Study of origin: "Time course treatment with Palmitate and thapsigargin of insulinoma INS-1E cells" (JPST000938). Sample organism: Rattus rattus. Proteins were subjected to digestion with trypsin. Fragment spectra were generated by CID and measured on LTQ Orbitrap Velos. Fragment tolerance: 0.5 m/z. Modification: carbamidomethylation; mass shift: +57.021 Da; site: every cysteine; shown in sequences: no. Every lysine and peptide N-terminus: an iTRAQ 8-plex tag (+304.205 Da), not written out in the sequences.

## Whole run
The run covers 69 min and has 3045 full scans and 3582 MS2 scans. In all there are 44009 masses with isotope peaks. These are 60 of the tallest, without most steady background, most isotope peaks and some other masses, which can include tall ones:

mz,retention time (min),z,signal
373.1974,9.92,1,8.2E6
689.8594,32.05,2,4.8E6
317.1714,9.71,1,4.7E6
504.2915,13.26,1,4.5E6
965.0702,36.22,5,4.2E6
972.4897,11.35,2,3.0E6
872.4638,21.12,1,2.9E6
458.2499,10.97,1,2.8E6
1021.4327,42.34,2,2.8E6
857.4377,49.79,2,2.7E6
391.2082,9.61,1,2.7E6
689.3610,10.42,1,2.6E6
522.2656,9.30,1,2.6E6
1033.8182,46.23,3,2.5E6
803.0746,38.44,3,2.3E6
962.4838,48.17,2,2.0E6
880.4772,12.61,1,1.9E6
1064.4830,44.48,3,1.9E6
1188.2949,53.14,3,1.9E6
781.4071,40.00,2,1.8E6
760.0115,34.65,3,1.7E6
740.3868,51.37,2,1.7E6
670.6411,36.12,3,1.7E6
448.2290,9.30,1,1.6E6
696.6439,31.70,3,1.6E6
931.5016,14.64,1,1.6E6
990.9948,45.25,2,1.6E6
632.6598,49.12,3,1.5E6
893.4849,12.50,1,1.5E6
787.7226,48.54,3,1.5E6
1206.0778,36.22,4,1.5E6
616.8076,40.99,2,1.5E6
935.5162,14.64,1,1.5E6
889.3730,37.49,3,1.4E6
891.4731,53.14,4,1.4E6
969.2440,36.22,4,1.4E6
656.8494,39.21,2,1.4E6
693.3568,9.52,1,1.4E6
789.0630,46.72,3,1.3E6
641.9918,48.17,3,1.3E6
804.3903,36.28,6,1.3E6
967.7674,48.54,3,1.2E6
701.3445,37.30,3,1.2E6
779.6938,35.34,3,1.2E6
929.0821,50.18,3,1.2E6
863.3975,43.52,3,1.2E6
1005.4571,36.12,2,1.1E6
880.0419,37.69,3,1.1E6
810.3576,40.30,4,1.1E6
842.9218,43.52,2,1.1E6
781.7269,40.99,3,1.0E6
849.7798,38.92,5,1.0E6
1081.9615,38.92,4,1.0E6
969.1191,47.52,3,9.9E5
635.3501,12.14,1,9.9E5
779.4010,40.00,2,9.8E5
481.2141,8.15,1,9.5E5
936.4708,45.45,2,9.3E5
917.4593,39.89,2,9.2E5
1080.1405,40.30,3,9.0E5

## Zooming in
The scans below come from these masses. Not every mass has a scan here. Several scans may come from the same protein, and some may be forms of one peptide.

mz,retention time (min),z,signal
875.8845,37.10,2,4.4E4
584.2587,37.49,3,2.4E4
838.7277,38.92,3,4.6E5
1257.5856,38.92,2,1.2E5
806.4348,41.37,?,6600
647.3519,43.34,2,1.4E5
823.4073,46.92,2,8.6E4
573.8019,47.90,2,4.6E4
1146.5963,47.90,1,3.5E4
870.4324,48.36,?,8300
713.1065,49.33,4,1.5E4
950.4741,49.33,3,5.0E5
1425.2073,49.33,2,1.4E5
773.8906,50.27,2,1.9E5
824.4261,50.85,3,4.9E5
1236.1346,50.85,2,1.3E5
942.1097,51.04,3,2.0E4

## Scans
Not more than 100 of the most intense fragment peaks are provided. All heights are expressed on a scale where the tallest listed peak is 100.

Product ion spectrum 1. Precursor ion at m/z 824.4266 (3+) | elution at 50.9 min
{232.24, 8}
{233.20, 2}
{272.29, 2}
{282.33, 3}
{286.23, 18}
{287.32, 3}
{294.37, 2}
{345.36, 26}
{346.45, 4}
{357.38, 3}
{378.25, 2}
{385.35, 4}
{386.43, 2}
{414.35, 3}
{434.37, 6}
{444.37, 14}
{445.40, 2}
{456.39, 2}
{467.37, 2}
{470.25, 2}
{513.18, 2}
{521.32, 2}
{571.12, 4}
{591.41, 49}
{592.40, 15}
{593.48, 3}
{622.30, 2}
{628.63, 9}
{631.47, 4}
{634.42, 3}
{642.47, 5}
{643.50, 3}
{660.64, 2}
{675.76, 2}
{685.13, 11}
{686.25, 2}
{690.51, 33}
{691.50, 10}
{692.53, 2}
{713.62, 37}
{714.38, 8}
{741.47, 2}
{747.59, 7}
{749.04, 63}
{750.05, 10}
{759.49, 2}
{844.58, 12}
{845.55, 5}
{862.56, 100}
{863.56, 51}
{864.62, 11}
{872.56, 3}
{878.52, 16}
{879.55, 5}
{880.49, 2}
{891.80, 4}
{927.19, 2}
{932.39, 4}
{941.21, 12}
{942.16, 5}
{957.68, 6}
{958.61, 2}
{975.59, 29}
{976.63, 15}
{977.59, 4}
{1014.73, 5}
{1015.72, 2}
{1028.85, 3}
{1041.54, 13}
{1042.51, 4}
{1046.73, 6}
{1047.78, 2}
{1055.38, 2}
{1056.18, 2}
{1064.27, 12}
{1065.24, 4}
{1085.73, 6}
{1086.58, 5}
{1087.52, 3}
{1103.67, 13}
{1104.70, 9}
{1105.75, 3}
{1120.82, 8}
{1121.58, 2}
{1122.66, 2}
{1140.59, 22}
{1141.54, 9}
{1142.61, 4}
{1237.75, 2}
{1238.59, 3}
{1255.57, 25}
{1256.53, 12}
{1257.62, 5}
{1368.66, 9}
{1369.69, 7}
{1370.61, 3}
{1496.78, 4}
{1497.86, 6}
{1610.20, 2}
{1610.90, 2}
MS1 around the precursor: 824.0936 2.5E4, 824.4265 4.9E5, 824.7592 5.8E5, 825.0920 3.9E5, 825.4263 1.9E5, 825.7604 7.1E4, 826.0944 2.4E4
Fragment assignments: 862.56 (y8) | 749.04 (b11(2+)) | 863.56 (y8 iso1) | 591.41 (y5) | 713.62 (b10(2+)) | 690.51 (y6) | 975.59 (y9) | 345.36 (y3) | 1255.57 (b8) | 1140.59 (b7) | 878.52 (b5) | 592.40 (y5 iso1) | 976.63 (y9 iso1) | 444.37 (y4) | 1041.54 (b6) | 1103.67 (y11) | 1256.53 (b8 iso1) | 941.21 (b15(2+)) | 1064.27 (b17(2+)) | 844.58 (y8-18) | 685.13 (b9(2+)) | 691.50 (y6 iso1) | 1368.66 (b9) | 1104.70 (y11 iso1) | 628.63 (b8(2+)) | 1141.54 (b7 iso1) | 1120.82 (b18(2+)) | 232.24 (y2) | 747.59 (y7) | 1369.69 (b9 iso1) | 1046.73 (y10) | 434.37 (b1) | 957.68 (y9-18) | 1014.73 (b16(2+)) | 879.55 (b5 iso1) | 1496.78 (b11) | 1042.51 (b6 iso1) | 634.42 (b3) | 1047.78 (y10 iso1) | 445.40 (y4 iso1)
Putative IDs:
1) EEADEYVDIGALN(deam)GVFVLGR (near certain)

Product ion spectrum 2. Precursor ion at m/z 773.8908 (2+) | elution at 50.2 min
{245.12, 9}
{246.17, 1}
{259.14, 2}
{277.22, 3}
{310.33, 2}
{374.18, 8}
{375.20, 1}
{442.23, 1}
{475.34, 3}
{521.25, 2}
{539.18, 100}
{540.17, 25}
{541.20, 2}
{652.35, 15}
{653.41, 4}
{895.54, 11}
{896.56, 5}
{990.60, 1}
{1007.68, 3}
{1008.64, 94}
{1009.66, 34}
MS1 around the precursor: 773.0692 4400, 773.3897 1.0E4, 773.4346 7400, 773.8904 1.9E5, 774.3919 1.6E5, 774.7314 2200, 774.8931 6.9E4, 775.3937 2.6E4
Fragment assignments: 539.18 (y4) | 1008.64 (b7) | 1009.66 (b7 iso1) | 540.17 (y4 iso1) | 652.35 (y5) | 895.54 (b6) | 896.56 (b6 iso1) | 653.41 (y5 iso1) | 277.22 (y2-18) | 521.25 (y4-18) | 990.60 (b7-18) | 442.23 (y3)
Putative IDs:
1) AFDSGIIPM(ox)EF (likely)

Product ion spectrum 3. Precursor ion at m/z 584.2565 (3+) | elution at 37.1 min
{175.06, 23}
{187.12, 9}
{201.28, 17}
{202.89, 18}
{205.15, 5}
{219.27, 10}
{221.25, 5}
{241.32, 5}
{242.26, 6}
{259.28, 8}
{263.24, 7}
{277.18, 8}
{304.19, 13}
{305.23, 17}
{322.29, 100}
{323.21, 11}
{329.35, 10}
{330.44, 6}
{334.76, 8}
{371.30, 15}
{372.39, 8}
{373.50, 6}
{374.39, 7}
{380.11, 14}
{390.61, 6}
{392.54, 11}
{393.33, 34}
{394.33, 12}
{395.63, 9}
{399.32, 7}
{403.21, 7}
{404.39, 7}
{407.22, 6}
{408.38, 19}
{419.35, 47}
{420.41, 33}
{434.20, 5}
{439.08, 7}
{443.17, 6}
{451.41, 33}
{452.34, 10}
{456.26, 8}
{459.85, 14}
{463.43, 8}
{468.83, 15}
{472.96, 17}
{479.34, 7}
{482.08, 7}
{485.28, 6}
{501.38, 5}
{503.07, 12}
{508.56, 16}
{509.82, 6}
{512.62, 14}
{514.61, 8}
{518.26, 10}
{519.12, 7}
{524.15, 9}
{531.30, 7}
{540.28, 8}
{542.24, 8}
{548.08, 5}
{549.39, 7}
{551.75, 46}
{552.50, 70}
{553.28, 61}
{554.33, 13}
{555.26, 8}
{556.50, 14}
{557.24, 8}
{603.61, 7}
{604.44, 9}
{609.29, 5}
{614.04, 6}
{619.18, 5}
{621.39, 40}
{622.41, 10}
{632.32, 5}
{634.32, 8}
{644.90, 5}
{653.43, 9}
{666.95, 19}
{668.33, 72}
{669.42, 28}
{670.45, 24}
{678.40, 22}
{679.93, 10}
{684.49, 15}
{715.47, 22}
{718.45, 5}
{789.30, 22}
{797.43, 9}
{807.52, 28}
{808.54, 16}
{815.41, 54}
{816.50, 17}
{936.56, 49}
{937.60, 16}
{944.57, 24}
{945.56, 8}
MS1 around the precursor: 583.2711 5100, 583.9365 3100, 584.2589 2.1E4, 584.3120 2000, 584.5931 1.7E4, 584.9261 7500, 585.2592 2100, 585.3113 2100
Fragment assignments: 322.29 (y2) | 668.33 (y5) | 815.41 (y6) | 936.56 (b6) | 621.39 (b3) | 393.33 (y3) | 807.52 (b5) | 669.42 (y5 iso1) | 944.57 (y7) | 175.06 (y1) | 678.40 (b4) | 715.47 (b10(2+)) | 408.38 (y6(2+)) | 472.96 (y7(2+)) | 305.23 (y2-17) | 816.50 (y6 iso1) | 808.54 (b5 iso1) | 937.60 (b6 iso1) | 468.83 (b6(2+)) | 394.33 (y3 iso1) | 622.41 (b3 iso1) | 679.93 (b9(2+)) | 542.24 (b7(2+)) | 334.76 (y5(2+)) | 277.18 (y4(2+)) | 945.56 (y7 iso1) | 609.29 (y10(2+))
Putative IDs:
1) N(deam)NSGEEFDCAFR (toss-up)
2) NN(deam)SGEEFDCAFR (toss-up)

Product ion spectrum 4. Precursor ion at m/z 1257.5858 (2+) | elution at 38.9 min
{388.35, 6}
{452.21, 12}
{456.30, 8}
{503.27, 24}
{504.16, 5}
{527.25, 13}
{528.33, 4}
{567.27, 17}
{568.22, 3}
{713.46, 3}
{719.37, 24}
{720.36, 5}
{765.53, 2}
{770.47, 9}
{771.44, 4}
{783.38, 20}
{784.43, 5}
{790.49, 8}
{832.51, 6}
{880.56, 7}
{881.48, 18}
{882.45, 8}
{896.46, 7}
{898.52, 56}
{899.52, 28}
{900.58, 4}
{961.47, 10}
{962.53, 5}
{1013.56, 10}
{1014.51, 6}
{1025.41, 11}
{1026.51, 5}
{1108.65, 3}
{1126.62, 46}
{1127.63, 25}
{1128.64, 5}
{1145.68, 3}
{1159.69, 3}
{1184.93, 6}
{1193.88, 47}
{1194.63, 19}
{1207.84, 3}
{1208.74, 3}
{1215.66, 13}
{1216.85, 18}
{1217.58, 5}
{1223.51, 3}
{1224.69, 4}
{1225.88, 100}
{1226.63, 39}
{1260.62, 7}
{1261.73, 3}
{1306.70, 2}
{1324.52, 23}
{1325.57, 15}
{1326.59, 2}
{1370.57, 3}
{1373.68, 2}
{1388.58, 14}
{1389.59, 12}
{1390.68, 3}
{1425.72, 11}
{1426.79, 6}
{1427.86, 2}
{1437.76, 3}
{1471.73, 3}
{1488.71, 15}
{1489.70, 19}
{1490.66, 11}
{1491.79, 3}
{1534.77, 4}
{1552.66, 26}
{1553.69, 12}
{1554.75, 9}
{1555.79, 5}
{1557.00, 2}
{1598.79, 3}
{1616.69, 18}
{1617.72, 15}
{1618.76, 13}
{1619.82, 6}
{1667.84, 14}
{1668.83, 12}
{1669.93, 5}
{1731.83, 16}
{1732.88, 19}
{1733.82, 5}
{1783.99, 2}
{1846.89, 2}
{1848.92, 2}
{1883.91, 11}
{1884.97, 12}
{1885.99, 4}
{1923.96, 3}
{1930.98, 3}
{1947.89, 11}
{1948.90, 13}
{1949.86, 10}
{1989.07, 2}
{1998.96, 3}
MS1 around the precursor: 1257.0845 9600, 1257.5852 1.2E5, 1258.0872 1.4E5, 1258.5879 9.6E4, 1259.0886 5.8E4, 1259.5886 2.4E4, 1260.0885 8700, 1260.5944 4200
Fragment assignments: 898.52 (y9) | 1126.62 (y11) | 899.52 (y9 iso1) | 1127.63 (y11 iso1) | 783.38 (b4) | 1732.88 (y16 iso1) | 1489.70 (y14) | 881.48 (y9-17) | 1616.69 (b11) | 567.27 (b2) | 1731.83 (y16) | 1617.72 (b11 iso1) | 1388.58 (b9 or y13) | 1618.76 (y15) | 1948.90 (y18 iso1) | 527.25 (y5) | 452.21 (b1) | 1025.41 (b6) | 1947.89 (y18) | 1490.66 (y14 iso1) | 1013.56 (y10) | 770.47 (y8) | 882.45 (y9-17 iso1) | 456.30 (y4) | 880.56 (y9-18) | 896.46 (b5) | 1619.82 (y15 iso1) | 1014.51 (y10 iso1) | 1026.51 (b6 iso1) | 784.43 (b4 iso1) | 771.44 (y8 iso1) | 528.33 (y5 iso1) | 713.46 (y7) | 1930.98 (y18-17) | 568.22 (b2 iso1) | 1471.73 (y14-18) | 1223.51 (y12-18) | 1598.79 (b11-18) | 1846.89 (y17)
Putative IDs:
1) M(ox)DTDLETM(ox)DLDQGGEALAPR (near certain)

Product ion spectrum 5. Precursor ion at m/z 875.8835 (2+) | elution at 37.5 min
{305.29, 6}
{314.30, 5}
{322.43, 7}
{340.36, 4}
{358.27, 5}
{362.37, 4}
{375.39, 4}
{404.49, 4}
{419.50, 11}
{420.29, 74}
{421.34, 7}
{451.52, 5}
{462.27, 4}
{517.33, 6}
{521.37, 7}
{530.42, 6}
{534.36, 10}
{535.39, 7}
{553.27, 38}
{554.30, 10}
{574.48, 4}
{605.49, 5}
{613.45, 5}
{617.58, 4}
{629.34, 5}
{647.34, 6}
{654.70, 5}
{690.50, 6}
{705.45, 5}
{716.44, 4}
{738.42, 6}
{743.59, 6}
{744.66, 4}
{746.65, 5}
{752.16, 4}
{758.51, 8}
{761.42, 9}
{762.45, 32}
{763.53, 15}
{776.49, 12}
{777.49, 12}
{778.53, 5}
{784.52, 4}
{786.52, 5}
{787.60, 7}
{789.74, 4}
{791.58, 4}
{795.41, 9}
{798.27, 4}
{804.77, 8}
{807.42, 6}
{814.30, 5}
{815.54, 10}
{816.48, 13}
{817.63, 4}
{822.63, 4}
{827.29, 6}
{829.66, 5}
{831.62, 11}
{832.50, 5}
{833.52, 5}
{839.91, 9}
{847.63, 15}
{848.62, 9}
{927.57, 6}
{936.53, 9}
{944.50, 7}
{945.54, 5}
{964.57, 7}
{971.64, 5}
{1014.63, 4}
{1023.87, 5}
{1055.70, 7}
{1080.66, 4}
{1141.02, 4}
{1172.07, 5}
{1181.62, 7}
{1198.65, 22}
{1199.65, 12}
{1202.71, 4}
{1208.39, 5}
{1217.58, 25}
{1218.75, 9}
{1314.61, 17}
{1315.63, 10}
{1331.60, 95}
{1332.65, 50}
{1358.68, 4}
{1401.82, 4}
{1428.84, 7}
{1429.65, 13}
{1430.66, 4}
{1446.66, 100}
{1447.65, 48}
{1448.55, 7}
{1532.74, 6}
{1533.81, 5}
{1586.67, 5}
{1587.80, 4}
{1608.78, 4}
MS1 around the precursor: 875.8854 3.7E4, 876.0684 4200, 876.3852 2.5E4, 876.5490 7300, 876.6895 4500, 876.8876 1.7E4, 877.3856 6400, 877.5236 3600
Fragment assignments: 1331.60 (y11) | 420.29 (b1) | 1332.65 (y11 iso1) | 553.27 (y4) | 1217.58 (y10) | 1198.65 (b8) | 1314.61 (y11-17) | 1429.65 (b10) | 1199.65 (b8 iso1) | 554.30 (y4 iso1) | 534.36 (b2) | 815.54 (y6) | 1315.63 (y11-17 iso1) | 936.53 (b6) | 1218.75 (y10 iso1) | 421.34 (b1 iso1) | 1181.62 (b8-17) | 944.50 (y7) | 517.33 (b2-17) | 807.42 (b5) | 305.29 (y2-17) | 945.54 (y7 iso1) | 1358.68 (b9) | 1430.66 (b10 iso1)
Putative IDs:
1) N(deam)NSGEEFDCAFR (likely)
2) NN(deam)SGEEFDCAFR (long shot)

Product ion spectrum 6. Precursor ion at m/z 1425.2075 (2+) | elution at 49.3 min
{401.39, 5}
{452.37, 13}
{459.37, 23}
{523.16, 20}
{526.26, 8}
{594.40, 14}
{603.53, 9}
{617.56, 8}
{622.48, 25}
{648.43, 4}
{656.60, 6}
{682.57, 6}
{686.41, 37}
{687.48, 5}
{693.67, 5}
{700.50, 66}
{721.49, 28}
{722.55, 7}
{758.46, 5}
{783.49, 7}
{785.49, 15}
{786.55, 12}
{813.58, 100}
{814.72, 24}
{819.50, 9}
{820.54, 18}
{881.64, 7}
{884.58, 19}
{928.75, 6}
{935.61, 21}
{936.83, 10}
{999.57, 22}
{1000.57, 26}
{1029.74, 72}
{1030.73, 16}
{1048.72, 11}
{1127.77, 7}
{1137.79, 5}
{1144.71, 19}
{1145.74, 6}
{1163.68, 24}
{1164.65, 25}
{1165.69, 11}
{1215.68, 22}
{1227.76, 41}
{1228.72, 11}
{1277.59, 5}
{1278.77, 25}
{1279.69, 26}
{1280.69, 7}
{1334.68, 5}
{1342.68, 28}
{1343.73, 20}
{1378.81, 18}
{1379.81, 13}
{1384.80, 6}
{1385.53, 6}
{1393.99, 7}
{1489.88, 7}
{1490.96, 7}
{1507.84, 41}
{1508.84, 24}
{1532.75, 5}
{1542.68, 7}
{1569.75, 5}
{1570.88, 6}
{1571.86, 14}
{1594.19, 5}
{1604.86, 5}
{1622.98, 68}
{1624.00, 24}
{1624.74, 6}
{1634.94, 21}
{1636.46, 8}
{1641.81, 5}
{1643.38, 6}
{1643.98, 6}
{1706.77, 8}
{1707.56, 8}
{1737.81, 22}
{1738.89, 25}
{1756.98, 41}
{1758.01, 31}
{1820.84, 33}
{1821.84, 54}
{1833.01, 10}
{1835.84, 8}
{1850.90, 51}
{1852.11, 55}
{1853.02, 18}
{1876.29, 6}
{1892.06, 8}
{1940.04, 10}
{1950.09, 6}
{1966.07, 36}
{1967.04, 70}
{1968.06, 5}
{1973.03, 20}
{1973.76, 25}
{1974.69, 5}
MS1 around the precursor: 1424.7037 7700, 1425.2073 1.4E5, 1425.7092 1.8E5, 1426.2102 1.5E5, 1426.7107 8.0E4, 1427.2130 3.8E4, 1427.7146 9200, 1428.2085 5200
Fragment assignments: 813.58 (y7) | 1029.74 (y9) | 1622.98 (y14) | 700.50 (y6) | 1850.90 (y16) | 1227.76 (b8) | 1507.84 (y13) | 686.41 (b3) | 1966.07 (y17) | 1820.84 (b13) | 1342.68 (b9) | 1738.89 (y15 iso1) | 1624.00 (y14 iso1) | 1508.84 (y13 iso1) | 814.72 (y7 iso1) | 1737.81 (y15) | 999.57 (b6) | 1215.68 (y11) | 1634.94 (b11) | 1343.73 (b9 iso1) | 884.58 (b5) | 1144.71 (y10) | 1378.81 (y12) | 1030.73 (y9 iso1) | 785.49 (b4) | 452.37 (b1) | 1379.81 (y12 iso1) | 1228.72 (b8 iso1) | 1833.01 (y16-18) | 603.53 (y5) | 1489.88 (y13-18) | 1127.77 (y10-17) | 1490.96 (y13-18 iso1) | 682.57 (y6-18) | 1145.74 (y10 iso1) | 928.75 (y8) | 687.48 (b3 iso1) | 401.39 (y3) | 1604.86 (y14-18)
Putative IDs:
1) M(ox)AYVVDLDDEYADTDIPTTLIR (near certain)

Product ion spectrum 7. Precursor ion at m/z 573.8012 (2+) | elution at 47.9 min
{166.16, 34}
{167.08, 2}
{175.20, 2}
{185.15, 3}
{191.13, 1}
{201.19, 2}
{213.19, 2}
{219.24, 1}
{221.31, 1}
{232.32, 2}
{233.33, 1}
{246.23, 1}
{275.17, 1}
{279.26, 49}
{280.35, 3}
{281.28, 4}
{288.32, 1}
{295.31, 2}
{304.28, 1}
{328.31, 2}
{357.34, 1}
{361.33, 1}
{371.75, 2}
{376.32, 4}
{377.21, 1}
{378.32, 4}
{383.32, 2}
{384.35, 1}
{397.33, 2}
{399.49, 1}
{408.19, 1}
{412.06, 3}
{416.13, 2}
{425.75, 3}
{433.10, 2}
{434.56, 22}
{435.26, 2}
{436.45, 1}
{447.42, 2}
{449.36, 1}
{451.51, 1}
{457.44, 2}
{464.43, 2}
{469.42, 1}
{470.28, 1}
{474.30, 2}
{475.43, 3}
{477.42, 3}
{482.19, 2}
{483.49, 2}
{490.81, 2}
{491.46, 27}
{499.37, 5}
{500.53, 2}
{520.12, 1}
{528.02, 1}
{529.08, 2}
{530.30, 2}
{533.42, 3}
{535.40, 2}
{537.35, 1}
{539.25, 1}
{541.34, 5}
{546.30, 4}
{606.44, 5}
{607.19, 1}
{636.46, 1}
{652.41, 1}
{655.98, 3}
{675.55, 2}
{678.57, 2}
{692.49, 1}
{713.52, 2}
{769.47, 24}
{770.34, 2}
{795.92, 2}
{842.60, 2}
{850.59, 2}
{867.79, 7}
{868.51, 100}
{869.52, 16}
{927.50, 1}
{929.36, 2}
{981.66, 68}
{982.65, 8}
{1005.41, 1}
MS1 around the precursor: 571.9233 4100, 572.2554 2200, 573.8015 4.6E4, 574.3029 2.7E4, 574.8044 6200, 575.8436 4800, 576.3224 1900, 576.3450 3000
Fragment assignments: 868.51 (b5) | 981.66 (b6) | 279.26 (y2) | 166.16 (y1) | 491.46 (b2) | 769.47 (b4) | 434.56 (b1) | 869.52 (b5 iso1) | 982.65 (b6 iso1) | 606.44 (b3) | 541.34 (y4) | 378.32 (y3) | 713.52 (y6) | 850.59 (b5-18) | 474.30 (b2-17) | 770.34 (b4 iso1)
Putative IDs:
1) EGDYVLF (near certain)

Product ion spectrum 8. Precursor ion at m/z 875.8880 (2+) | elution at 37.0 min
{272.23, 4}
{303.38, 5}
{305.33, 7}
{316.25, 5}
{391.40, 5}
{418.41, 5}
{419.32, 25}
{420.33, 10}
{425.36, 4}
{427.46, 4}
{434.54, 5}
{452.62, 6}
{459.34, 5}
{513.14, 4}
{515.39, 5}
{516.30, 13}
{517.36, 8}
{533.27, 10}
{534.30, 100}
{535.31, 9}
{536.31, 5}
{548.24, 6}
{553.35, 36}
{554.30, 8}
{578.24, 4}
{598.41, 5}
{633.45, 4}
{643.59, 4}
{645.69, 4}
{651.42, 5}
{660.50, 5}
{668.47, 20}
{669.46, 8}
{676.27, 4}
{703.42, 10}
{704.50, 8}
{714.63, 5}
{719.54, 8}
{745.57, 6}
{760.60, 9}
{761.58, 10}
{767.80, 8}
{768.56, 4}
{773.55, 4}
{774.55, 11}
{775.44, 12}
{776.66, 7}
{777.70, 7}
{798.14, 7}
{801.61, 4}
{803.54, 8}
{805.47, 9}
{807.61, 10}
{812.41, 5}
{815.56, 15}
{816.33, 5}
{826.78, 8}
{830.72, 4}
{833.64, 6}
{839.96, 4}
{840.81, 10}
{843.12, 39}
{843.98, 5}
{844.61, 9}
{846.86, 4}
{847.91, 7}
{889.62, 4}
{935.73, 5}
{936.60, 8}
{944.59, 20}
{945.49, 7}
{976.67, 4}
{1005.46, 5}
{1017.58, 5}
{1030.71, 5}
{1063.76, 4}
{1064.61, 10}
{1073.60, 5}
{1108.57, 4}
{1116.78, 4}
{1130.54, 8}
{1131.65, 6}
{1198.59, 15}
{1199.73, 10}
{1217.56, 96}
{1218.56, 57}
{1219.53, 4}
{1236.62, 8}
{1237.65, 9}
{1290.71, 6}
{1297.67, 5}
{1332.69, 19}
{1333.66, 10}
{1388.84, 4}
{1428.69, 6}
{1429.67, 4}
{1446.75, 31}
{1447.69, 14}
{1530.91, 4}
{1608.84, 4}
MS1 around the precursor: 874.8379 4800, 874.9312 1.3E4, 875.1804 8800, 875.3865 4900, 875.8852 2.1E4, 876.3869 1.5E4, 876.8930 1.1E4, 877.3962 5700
Fragment assignments: 534.30 (b2) | 1217.56 (y10) | 1218.56 (y10 iso1) | 553.35 (y4) | 419.32 (b1) | 668.47 (y5) | 944.59 (y7) | 1332.69 (y11) | 1198.59 (b8) | 815.56 (y6) | 516.30 (b2-18) | 1333.66 (y11 iso1) | 1199.73 (b8 iso1) | 807.61 (b5) | 420.33 (b1 iso1) | 535.31 (b2 iso1) | 554.30 (y4 iso1) | 669.46 (y5 iso1) | 1130.54 (y9) | 936.60 (b6) | 305.33 (y2-17) | 945.49 (y7 iso1) | 1131.65 (y9 iso1) | 391.40 (a1) | 660.50 (b4-18) | 651.42 (y5-17) | 1073.60 (y8)
Putative IDs:
1) NN(deam)SGEEFDCAFR (near certain)

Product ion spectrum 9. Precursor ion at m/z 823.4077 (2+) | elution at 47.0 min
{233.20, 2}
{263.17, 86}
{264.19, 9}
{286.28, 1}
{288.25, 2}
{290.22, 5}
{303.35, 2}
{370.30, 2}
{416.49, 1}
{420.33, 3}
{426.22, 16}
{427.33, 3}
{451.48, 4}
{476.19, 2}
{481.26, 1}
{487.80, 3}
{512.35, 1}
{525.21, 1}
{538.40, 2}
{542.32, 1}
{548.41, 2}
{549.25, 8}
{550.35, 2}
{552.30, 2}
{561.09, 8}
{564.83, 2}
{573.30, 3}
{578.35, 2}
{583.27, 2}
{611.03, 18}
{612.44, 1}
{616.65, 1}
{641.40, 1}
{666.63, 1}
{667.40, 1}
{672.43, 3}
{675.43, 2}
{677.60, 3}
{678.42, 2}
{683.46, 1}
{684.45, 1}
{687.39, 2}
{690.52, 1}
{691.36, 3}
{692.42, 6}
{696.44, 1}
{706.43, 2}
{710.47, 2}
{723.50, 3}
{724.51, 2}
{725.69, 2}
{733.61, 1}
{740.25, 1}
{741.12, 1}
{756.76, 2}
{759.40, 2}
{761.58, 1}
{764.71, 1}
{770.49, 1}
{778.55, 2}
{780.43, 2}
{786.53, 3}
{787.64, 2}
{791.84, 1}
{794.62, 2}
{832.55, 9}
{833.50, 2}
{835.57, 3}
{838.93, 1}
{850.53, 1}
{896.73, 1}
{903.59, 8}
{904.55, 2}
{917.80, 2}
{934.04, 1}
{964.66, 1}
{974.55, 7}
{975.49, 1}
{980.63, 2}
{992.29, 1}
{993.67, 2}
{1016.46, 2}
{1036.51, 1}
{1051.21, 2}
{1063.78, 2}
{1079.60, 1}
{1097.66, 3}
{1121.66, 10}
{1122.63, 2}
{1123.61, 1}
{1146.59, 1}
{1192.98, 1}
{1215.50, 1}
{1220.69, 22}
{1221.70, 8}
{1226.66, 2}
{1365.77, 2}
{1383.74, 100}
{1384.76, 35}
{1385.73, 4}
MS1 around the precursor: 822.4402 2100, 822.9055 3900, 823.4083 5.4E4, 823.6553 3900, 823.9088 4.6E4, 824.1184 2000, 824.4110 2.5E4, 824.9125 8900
Fragment assignments: 1383.74 (b10) | 263.17 (y2) | 1384.76 (b10 iso1) | 1220.69 (b9) | 426.22 (y3) | 1121.66 (b8) | 832.55 (b5) | 549.25 (b2) | 903.59 (b6) | 1221.70 (b9 iso1) | 974.55 (b7) | 672.43 (y5) | 420.33 (b1) | 427.33 (y3 iso1) | 1097.66 (y10) | 904.55 (b6 iso1) | 1122.63 (b8 iso1) | 833.50 (b5 iso1) | 550.35 (b2 iso1) | 975.49 (b7 iso1)
Putative IDs:
1) DEPSVAAM(ox)VYPF (near certain)

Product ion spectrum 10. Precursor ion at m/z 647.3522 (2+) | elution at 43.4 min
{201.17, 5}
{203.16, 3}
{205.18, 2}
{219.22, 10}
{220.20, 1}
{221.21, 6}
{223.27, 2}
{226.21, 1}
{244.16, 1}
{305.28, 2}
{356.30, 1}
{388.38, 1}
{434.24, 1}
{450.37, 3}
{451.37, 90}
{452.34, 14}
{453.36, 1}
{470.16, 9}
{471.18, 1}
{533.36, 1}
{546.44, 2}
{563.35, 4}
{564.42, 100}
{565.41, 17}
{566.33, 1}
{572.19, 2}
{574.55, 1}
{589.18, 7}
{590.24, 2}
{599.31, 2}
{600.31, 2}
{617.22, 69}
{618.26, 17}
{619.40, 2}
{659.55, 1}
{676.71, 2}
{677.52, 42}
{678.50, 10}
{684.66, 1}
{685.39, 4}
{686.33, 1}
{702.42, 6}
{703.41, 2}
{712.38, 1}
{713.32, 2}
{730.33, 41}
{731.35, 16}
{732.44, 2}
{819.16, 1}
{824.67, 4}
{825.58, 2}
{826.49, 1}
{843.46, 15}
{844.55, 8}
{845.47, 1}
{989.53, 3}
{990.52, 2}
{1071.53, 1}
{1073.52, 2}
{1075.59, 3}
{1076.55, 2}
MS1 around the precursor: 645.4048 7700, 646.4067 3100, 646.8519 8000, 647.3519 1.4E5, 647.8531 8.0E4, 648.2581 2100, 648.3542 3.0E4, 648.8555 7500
Fragment assignments: none made
Putative IDs: none found

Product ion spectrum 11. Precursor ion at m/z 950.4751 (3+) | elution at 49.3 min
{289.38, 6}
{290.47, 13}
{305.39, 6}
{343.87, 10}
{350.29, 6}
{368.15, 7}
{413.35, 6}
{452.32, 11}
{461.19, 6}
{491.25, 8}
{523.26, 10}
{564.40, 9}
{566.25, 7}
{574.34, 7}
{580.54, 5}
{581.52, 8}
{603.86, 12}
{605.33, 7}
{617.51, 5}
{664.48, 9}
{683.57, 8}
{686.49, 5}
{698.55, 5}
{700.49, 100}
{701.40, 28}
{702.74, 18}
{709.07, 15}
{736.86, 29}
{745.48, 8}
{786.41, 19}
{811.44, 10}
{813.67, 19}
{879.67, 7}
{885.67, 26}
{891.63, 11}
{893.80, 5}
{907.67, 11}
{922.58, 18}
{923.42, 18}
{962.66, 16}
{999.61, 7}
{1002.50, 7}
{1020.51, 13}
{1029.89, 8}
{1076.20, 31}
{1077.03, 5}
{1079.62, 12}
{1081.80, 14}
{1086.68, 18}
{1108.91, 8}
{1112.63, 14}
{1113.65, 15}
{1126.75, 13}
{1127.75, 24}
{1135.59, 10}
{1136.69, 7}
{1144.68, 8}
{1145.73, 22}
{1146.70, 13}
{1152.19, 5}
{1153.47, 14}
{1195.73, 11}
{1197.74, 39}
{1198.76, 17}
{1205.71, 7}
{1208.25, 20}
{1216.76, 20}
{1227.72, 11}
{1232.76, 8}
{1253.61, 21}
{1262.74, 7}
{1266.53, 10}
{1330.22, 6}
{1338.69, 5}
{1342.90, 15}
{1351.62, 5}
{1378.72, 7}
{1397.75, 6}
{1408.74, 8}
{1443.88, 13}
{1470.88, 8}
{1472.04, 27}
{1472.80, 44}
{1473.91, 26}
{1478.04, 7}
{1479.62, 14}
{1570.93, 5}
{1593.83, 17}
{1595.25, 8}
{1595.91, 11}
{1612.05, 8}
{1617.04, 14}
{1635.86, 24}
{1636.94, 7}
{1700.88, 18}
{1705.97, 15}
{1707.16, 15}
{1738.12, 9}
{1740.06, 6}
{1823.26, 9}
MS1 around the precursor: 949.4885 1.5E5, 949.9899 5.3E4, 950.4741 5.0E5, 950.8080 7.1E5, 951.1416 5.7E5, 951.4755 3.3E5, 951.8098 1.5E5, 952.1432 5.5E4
Same neutral mass as scan 6, in a different charge state and at about the same time. Shared peaks include that scan's b8, b9, y6, y7, y9, y10, y12 and y15.
Fragment assignments: 700.49 (y6) | 1197.74 (y11-18) | 701.40 (y6 iso1) | 1127.75 (y10-17) | 813.67 (y7) | 1198.76 (y11-18 iso1) | 1705.97 (b12) | 1707.16 (b12 iso1) | 1342.90 (b9) | 1112.63 (b7) | 1126.75 (y10-18) | 452.32 (b1) | 1227.72 (b8) | 523.26 (b2) | 1738.12 (y15) | 1029.89 (y9) | 683.57 (y6-17) | 1144.68 (y10) | 999.61 (b6) | 1378.72 (y12) | 686.49 (b3)
Putative IDs:
1) M(ox)AYVVDLDDEYADTDIPTTLIR (near certain)

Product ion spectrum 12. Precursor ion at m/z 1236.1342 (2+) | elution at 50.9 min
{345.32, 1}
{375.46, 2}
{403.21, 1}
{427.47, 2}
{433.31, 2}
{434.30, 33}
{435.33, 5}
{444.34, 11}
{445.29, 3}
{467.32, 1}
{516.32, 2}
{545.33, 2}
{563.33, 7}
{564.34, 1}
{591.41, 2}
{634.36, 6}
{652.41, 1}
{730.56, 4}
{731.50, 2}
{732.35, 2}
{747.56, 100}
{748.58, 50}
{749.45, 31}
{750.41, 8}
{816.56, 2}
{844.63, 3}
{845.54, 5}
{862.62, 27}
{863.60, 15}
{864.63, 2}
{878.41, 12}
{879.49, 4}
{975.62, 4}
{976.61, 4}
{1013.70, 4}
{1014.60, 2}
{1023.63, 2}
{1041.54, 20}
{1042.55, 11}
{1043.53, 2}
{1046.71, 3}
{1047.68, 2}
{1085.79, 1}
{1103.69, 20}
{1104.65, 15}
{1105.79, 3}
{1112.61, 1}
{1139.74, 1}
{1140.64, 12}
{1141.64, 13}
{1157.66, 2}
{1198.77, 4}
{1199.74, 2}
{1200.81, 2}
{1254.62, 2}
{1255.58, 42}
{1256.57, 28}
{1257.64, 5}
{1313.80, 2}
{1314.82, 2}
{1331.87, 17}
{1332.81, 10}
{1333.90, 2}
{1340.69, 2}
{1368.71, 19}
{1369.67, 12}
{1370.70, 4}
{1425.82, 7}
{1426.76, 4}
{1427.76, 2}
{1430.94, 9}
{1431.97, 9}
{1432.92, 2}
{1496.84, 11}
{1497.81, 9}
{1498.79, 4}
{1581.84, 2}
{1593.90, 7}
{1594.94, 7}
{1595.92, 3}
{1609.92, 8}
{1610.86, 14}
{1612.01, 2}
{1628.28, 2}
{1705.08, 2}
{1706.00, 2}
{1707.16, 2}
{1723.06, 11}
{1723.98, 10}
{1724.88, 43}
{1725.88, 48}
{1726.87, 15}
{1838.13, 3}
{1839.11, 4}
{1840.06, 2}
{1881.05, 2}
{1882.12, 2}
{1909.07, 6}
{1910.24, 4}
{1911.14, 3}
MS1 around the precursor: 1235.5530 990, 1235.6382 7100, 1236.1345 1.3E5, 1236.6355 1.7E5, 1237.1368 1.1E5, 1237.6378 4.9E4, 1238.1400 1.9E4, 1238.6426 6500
The same neutral mass as scan 1, in a different charge state and at about the same time. The peaks in common include that scan's y3, y4, y5, y7, y8, y9, y10 and y11.
Fragment assignments: 747.56 (y7) | 748.58 (y7 iso1) | 1725.88 (b13 iso1) | 1724.88 (b13) | 1255.58 (b8) | 434.30 (b1) | 1256.57 (b8 iso1) | 862.62 (y8) | 1103.69 (y11) | 1041.54 (b6) | 1368.71 (b9) | 1331.87 (y13) | 1104.65 (y11 iso1) | 863.60 (y8 iso1) | 1140.64 (b7) | 1369.67 (b9 iso1) | 878.41 (b5) | 1496.84 (b11) | 1723.06 (y16) | 444.34 (y4) | 1042.55 (b6 iso1) | 1723.98 (y16 iso1) | 1332.81 (y13 iso1) | 1430.94 (y14) | 1497.81 (b11 iso1) | 1431.97 (y14 iso1) | 1609.92 (b12) | 1594.94 (y15 iso1) | 563.33 (b2) | 1425.82 (b10) | 1593.90 (y15) | 634.36 (b3) | 1909.07 (y18) | 435.33 (b1 iso1) | 845.54 (y8-17) | 1839.11 (y17 iso1) | 1910.24 (y18 iso1) | 879.49 (b5 iso1) | 1198.77 (y12-18) | 1426.76 (b10 iso1) | 730.56 (y7-17) | 975.62 (y9) | 1046.71 (y10) | 1838.13 (y17) | 445.29 (y4 iso1) | 844.63 (y8-18) | 1706.00 (y16-17) | 1581.84 (a12) | 1047.68 (y10 iso1) | 591.41 (y5) | 1707.16 (y16-17 iso1) | 545.33 (b2-18) | 1313.80 (y13-18) | 345.32 (y3) | 564.34 (b2 iso1)
Putative IDs:
1) EEADEYVDIGALN(deam)GVFVLGR (near certain)

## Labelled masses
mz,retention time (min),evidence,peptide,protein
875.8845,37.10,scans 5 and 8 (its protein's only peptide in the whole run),NN(deam)SGEEFDCAFR,Nsun2 (rests on one peptide)
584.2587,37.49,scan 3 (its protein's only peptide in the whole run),N(deam)NSGEEFDCAFR (site uncertain),Nsun2 (rests on one peptide)
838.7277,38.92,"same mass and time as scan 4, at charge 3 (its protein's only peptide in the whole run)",M(ox)DTDLETM(ox)DLDQGGEALAPR,Snrnp200 (rests on one peptide)
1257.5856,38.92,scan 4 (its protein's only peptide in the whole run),M(ox)DTDLETM(ox)DLDQGGEALAPR,Snrnp200 (rests on one peptide)
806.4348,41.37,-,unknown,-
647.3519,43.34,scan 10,unknown,-
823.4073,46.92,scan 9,DEPSVAAM(ox)VYPF,Acly
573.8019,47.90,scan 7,EGDYVLF,Acly
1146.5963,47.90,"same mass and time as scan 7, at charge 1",EGDYVLF,Acly
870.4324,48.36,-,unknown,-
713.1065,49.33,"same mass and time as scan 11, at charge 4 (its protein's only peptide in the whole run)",M(ox)AYVVDLDDEYADTDIPTTLIR,Ik (rests on one peptide)
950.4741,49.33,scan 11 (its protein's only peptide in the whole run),M(ox)AYVVDLDDEYADTDIPTTLIR,Ik (rests on one peptide)
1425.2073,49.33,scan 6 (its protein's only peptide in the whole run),M(ox)AYVVDLDDEYADTDIPTTLIR,Ik (rests on one peptide)
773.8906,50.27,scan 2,AFDSGIIPM(ox)EF (uncertain),"Acly, if the peptide is right"
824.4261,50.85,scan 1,EEADEYVDIGALN(deam)GVFVLGR,Acly
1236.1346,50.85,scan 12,EEADEYVDIGALN(deam)GVFVLGR,Acly
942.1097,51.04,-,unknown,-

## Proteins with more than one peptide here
- Scans 1, 7, 9 and 12: 3 peptides of ATP-citrate synthase (Acly, P16638, Rattus norvegicus). These scans cover residues 128-134, 521-532 and 1045-1064 of its 1100 residues. Scan 2 may belong here too.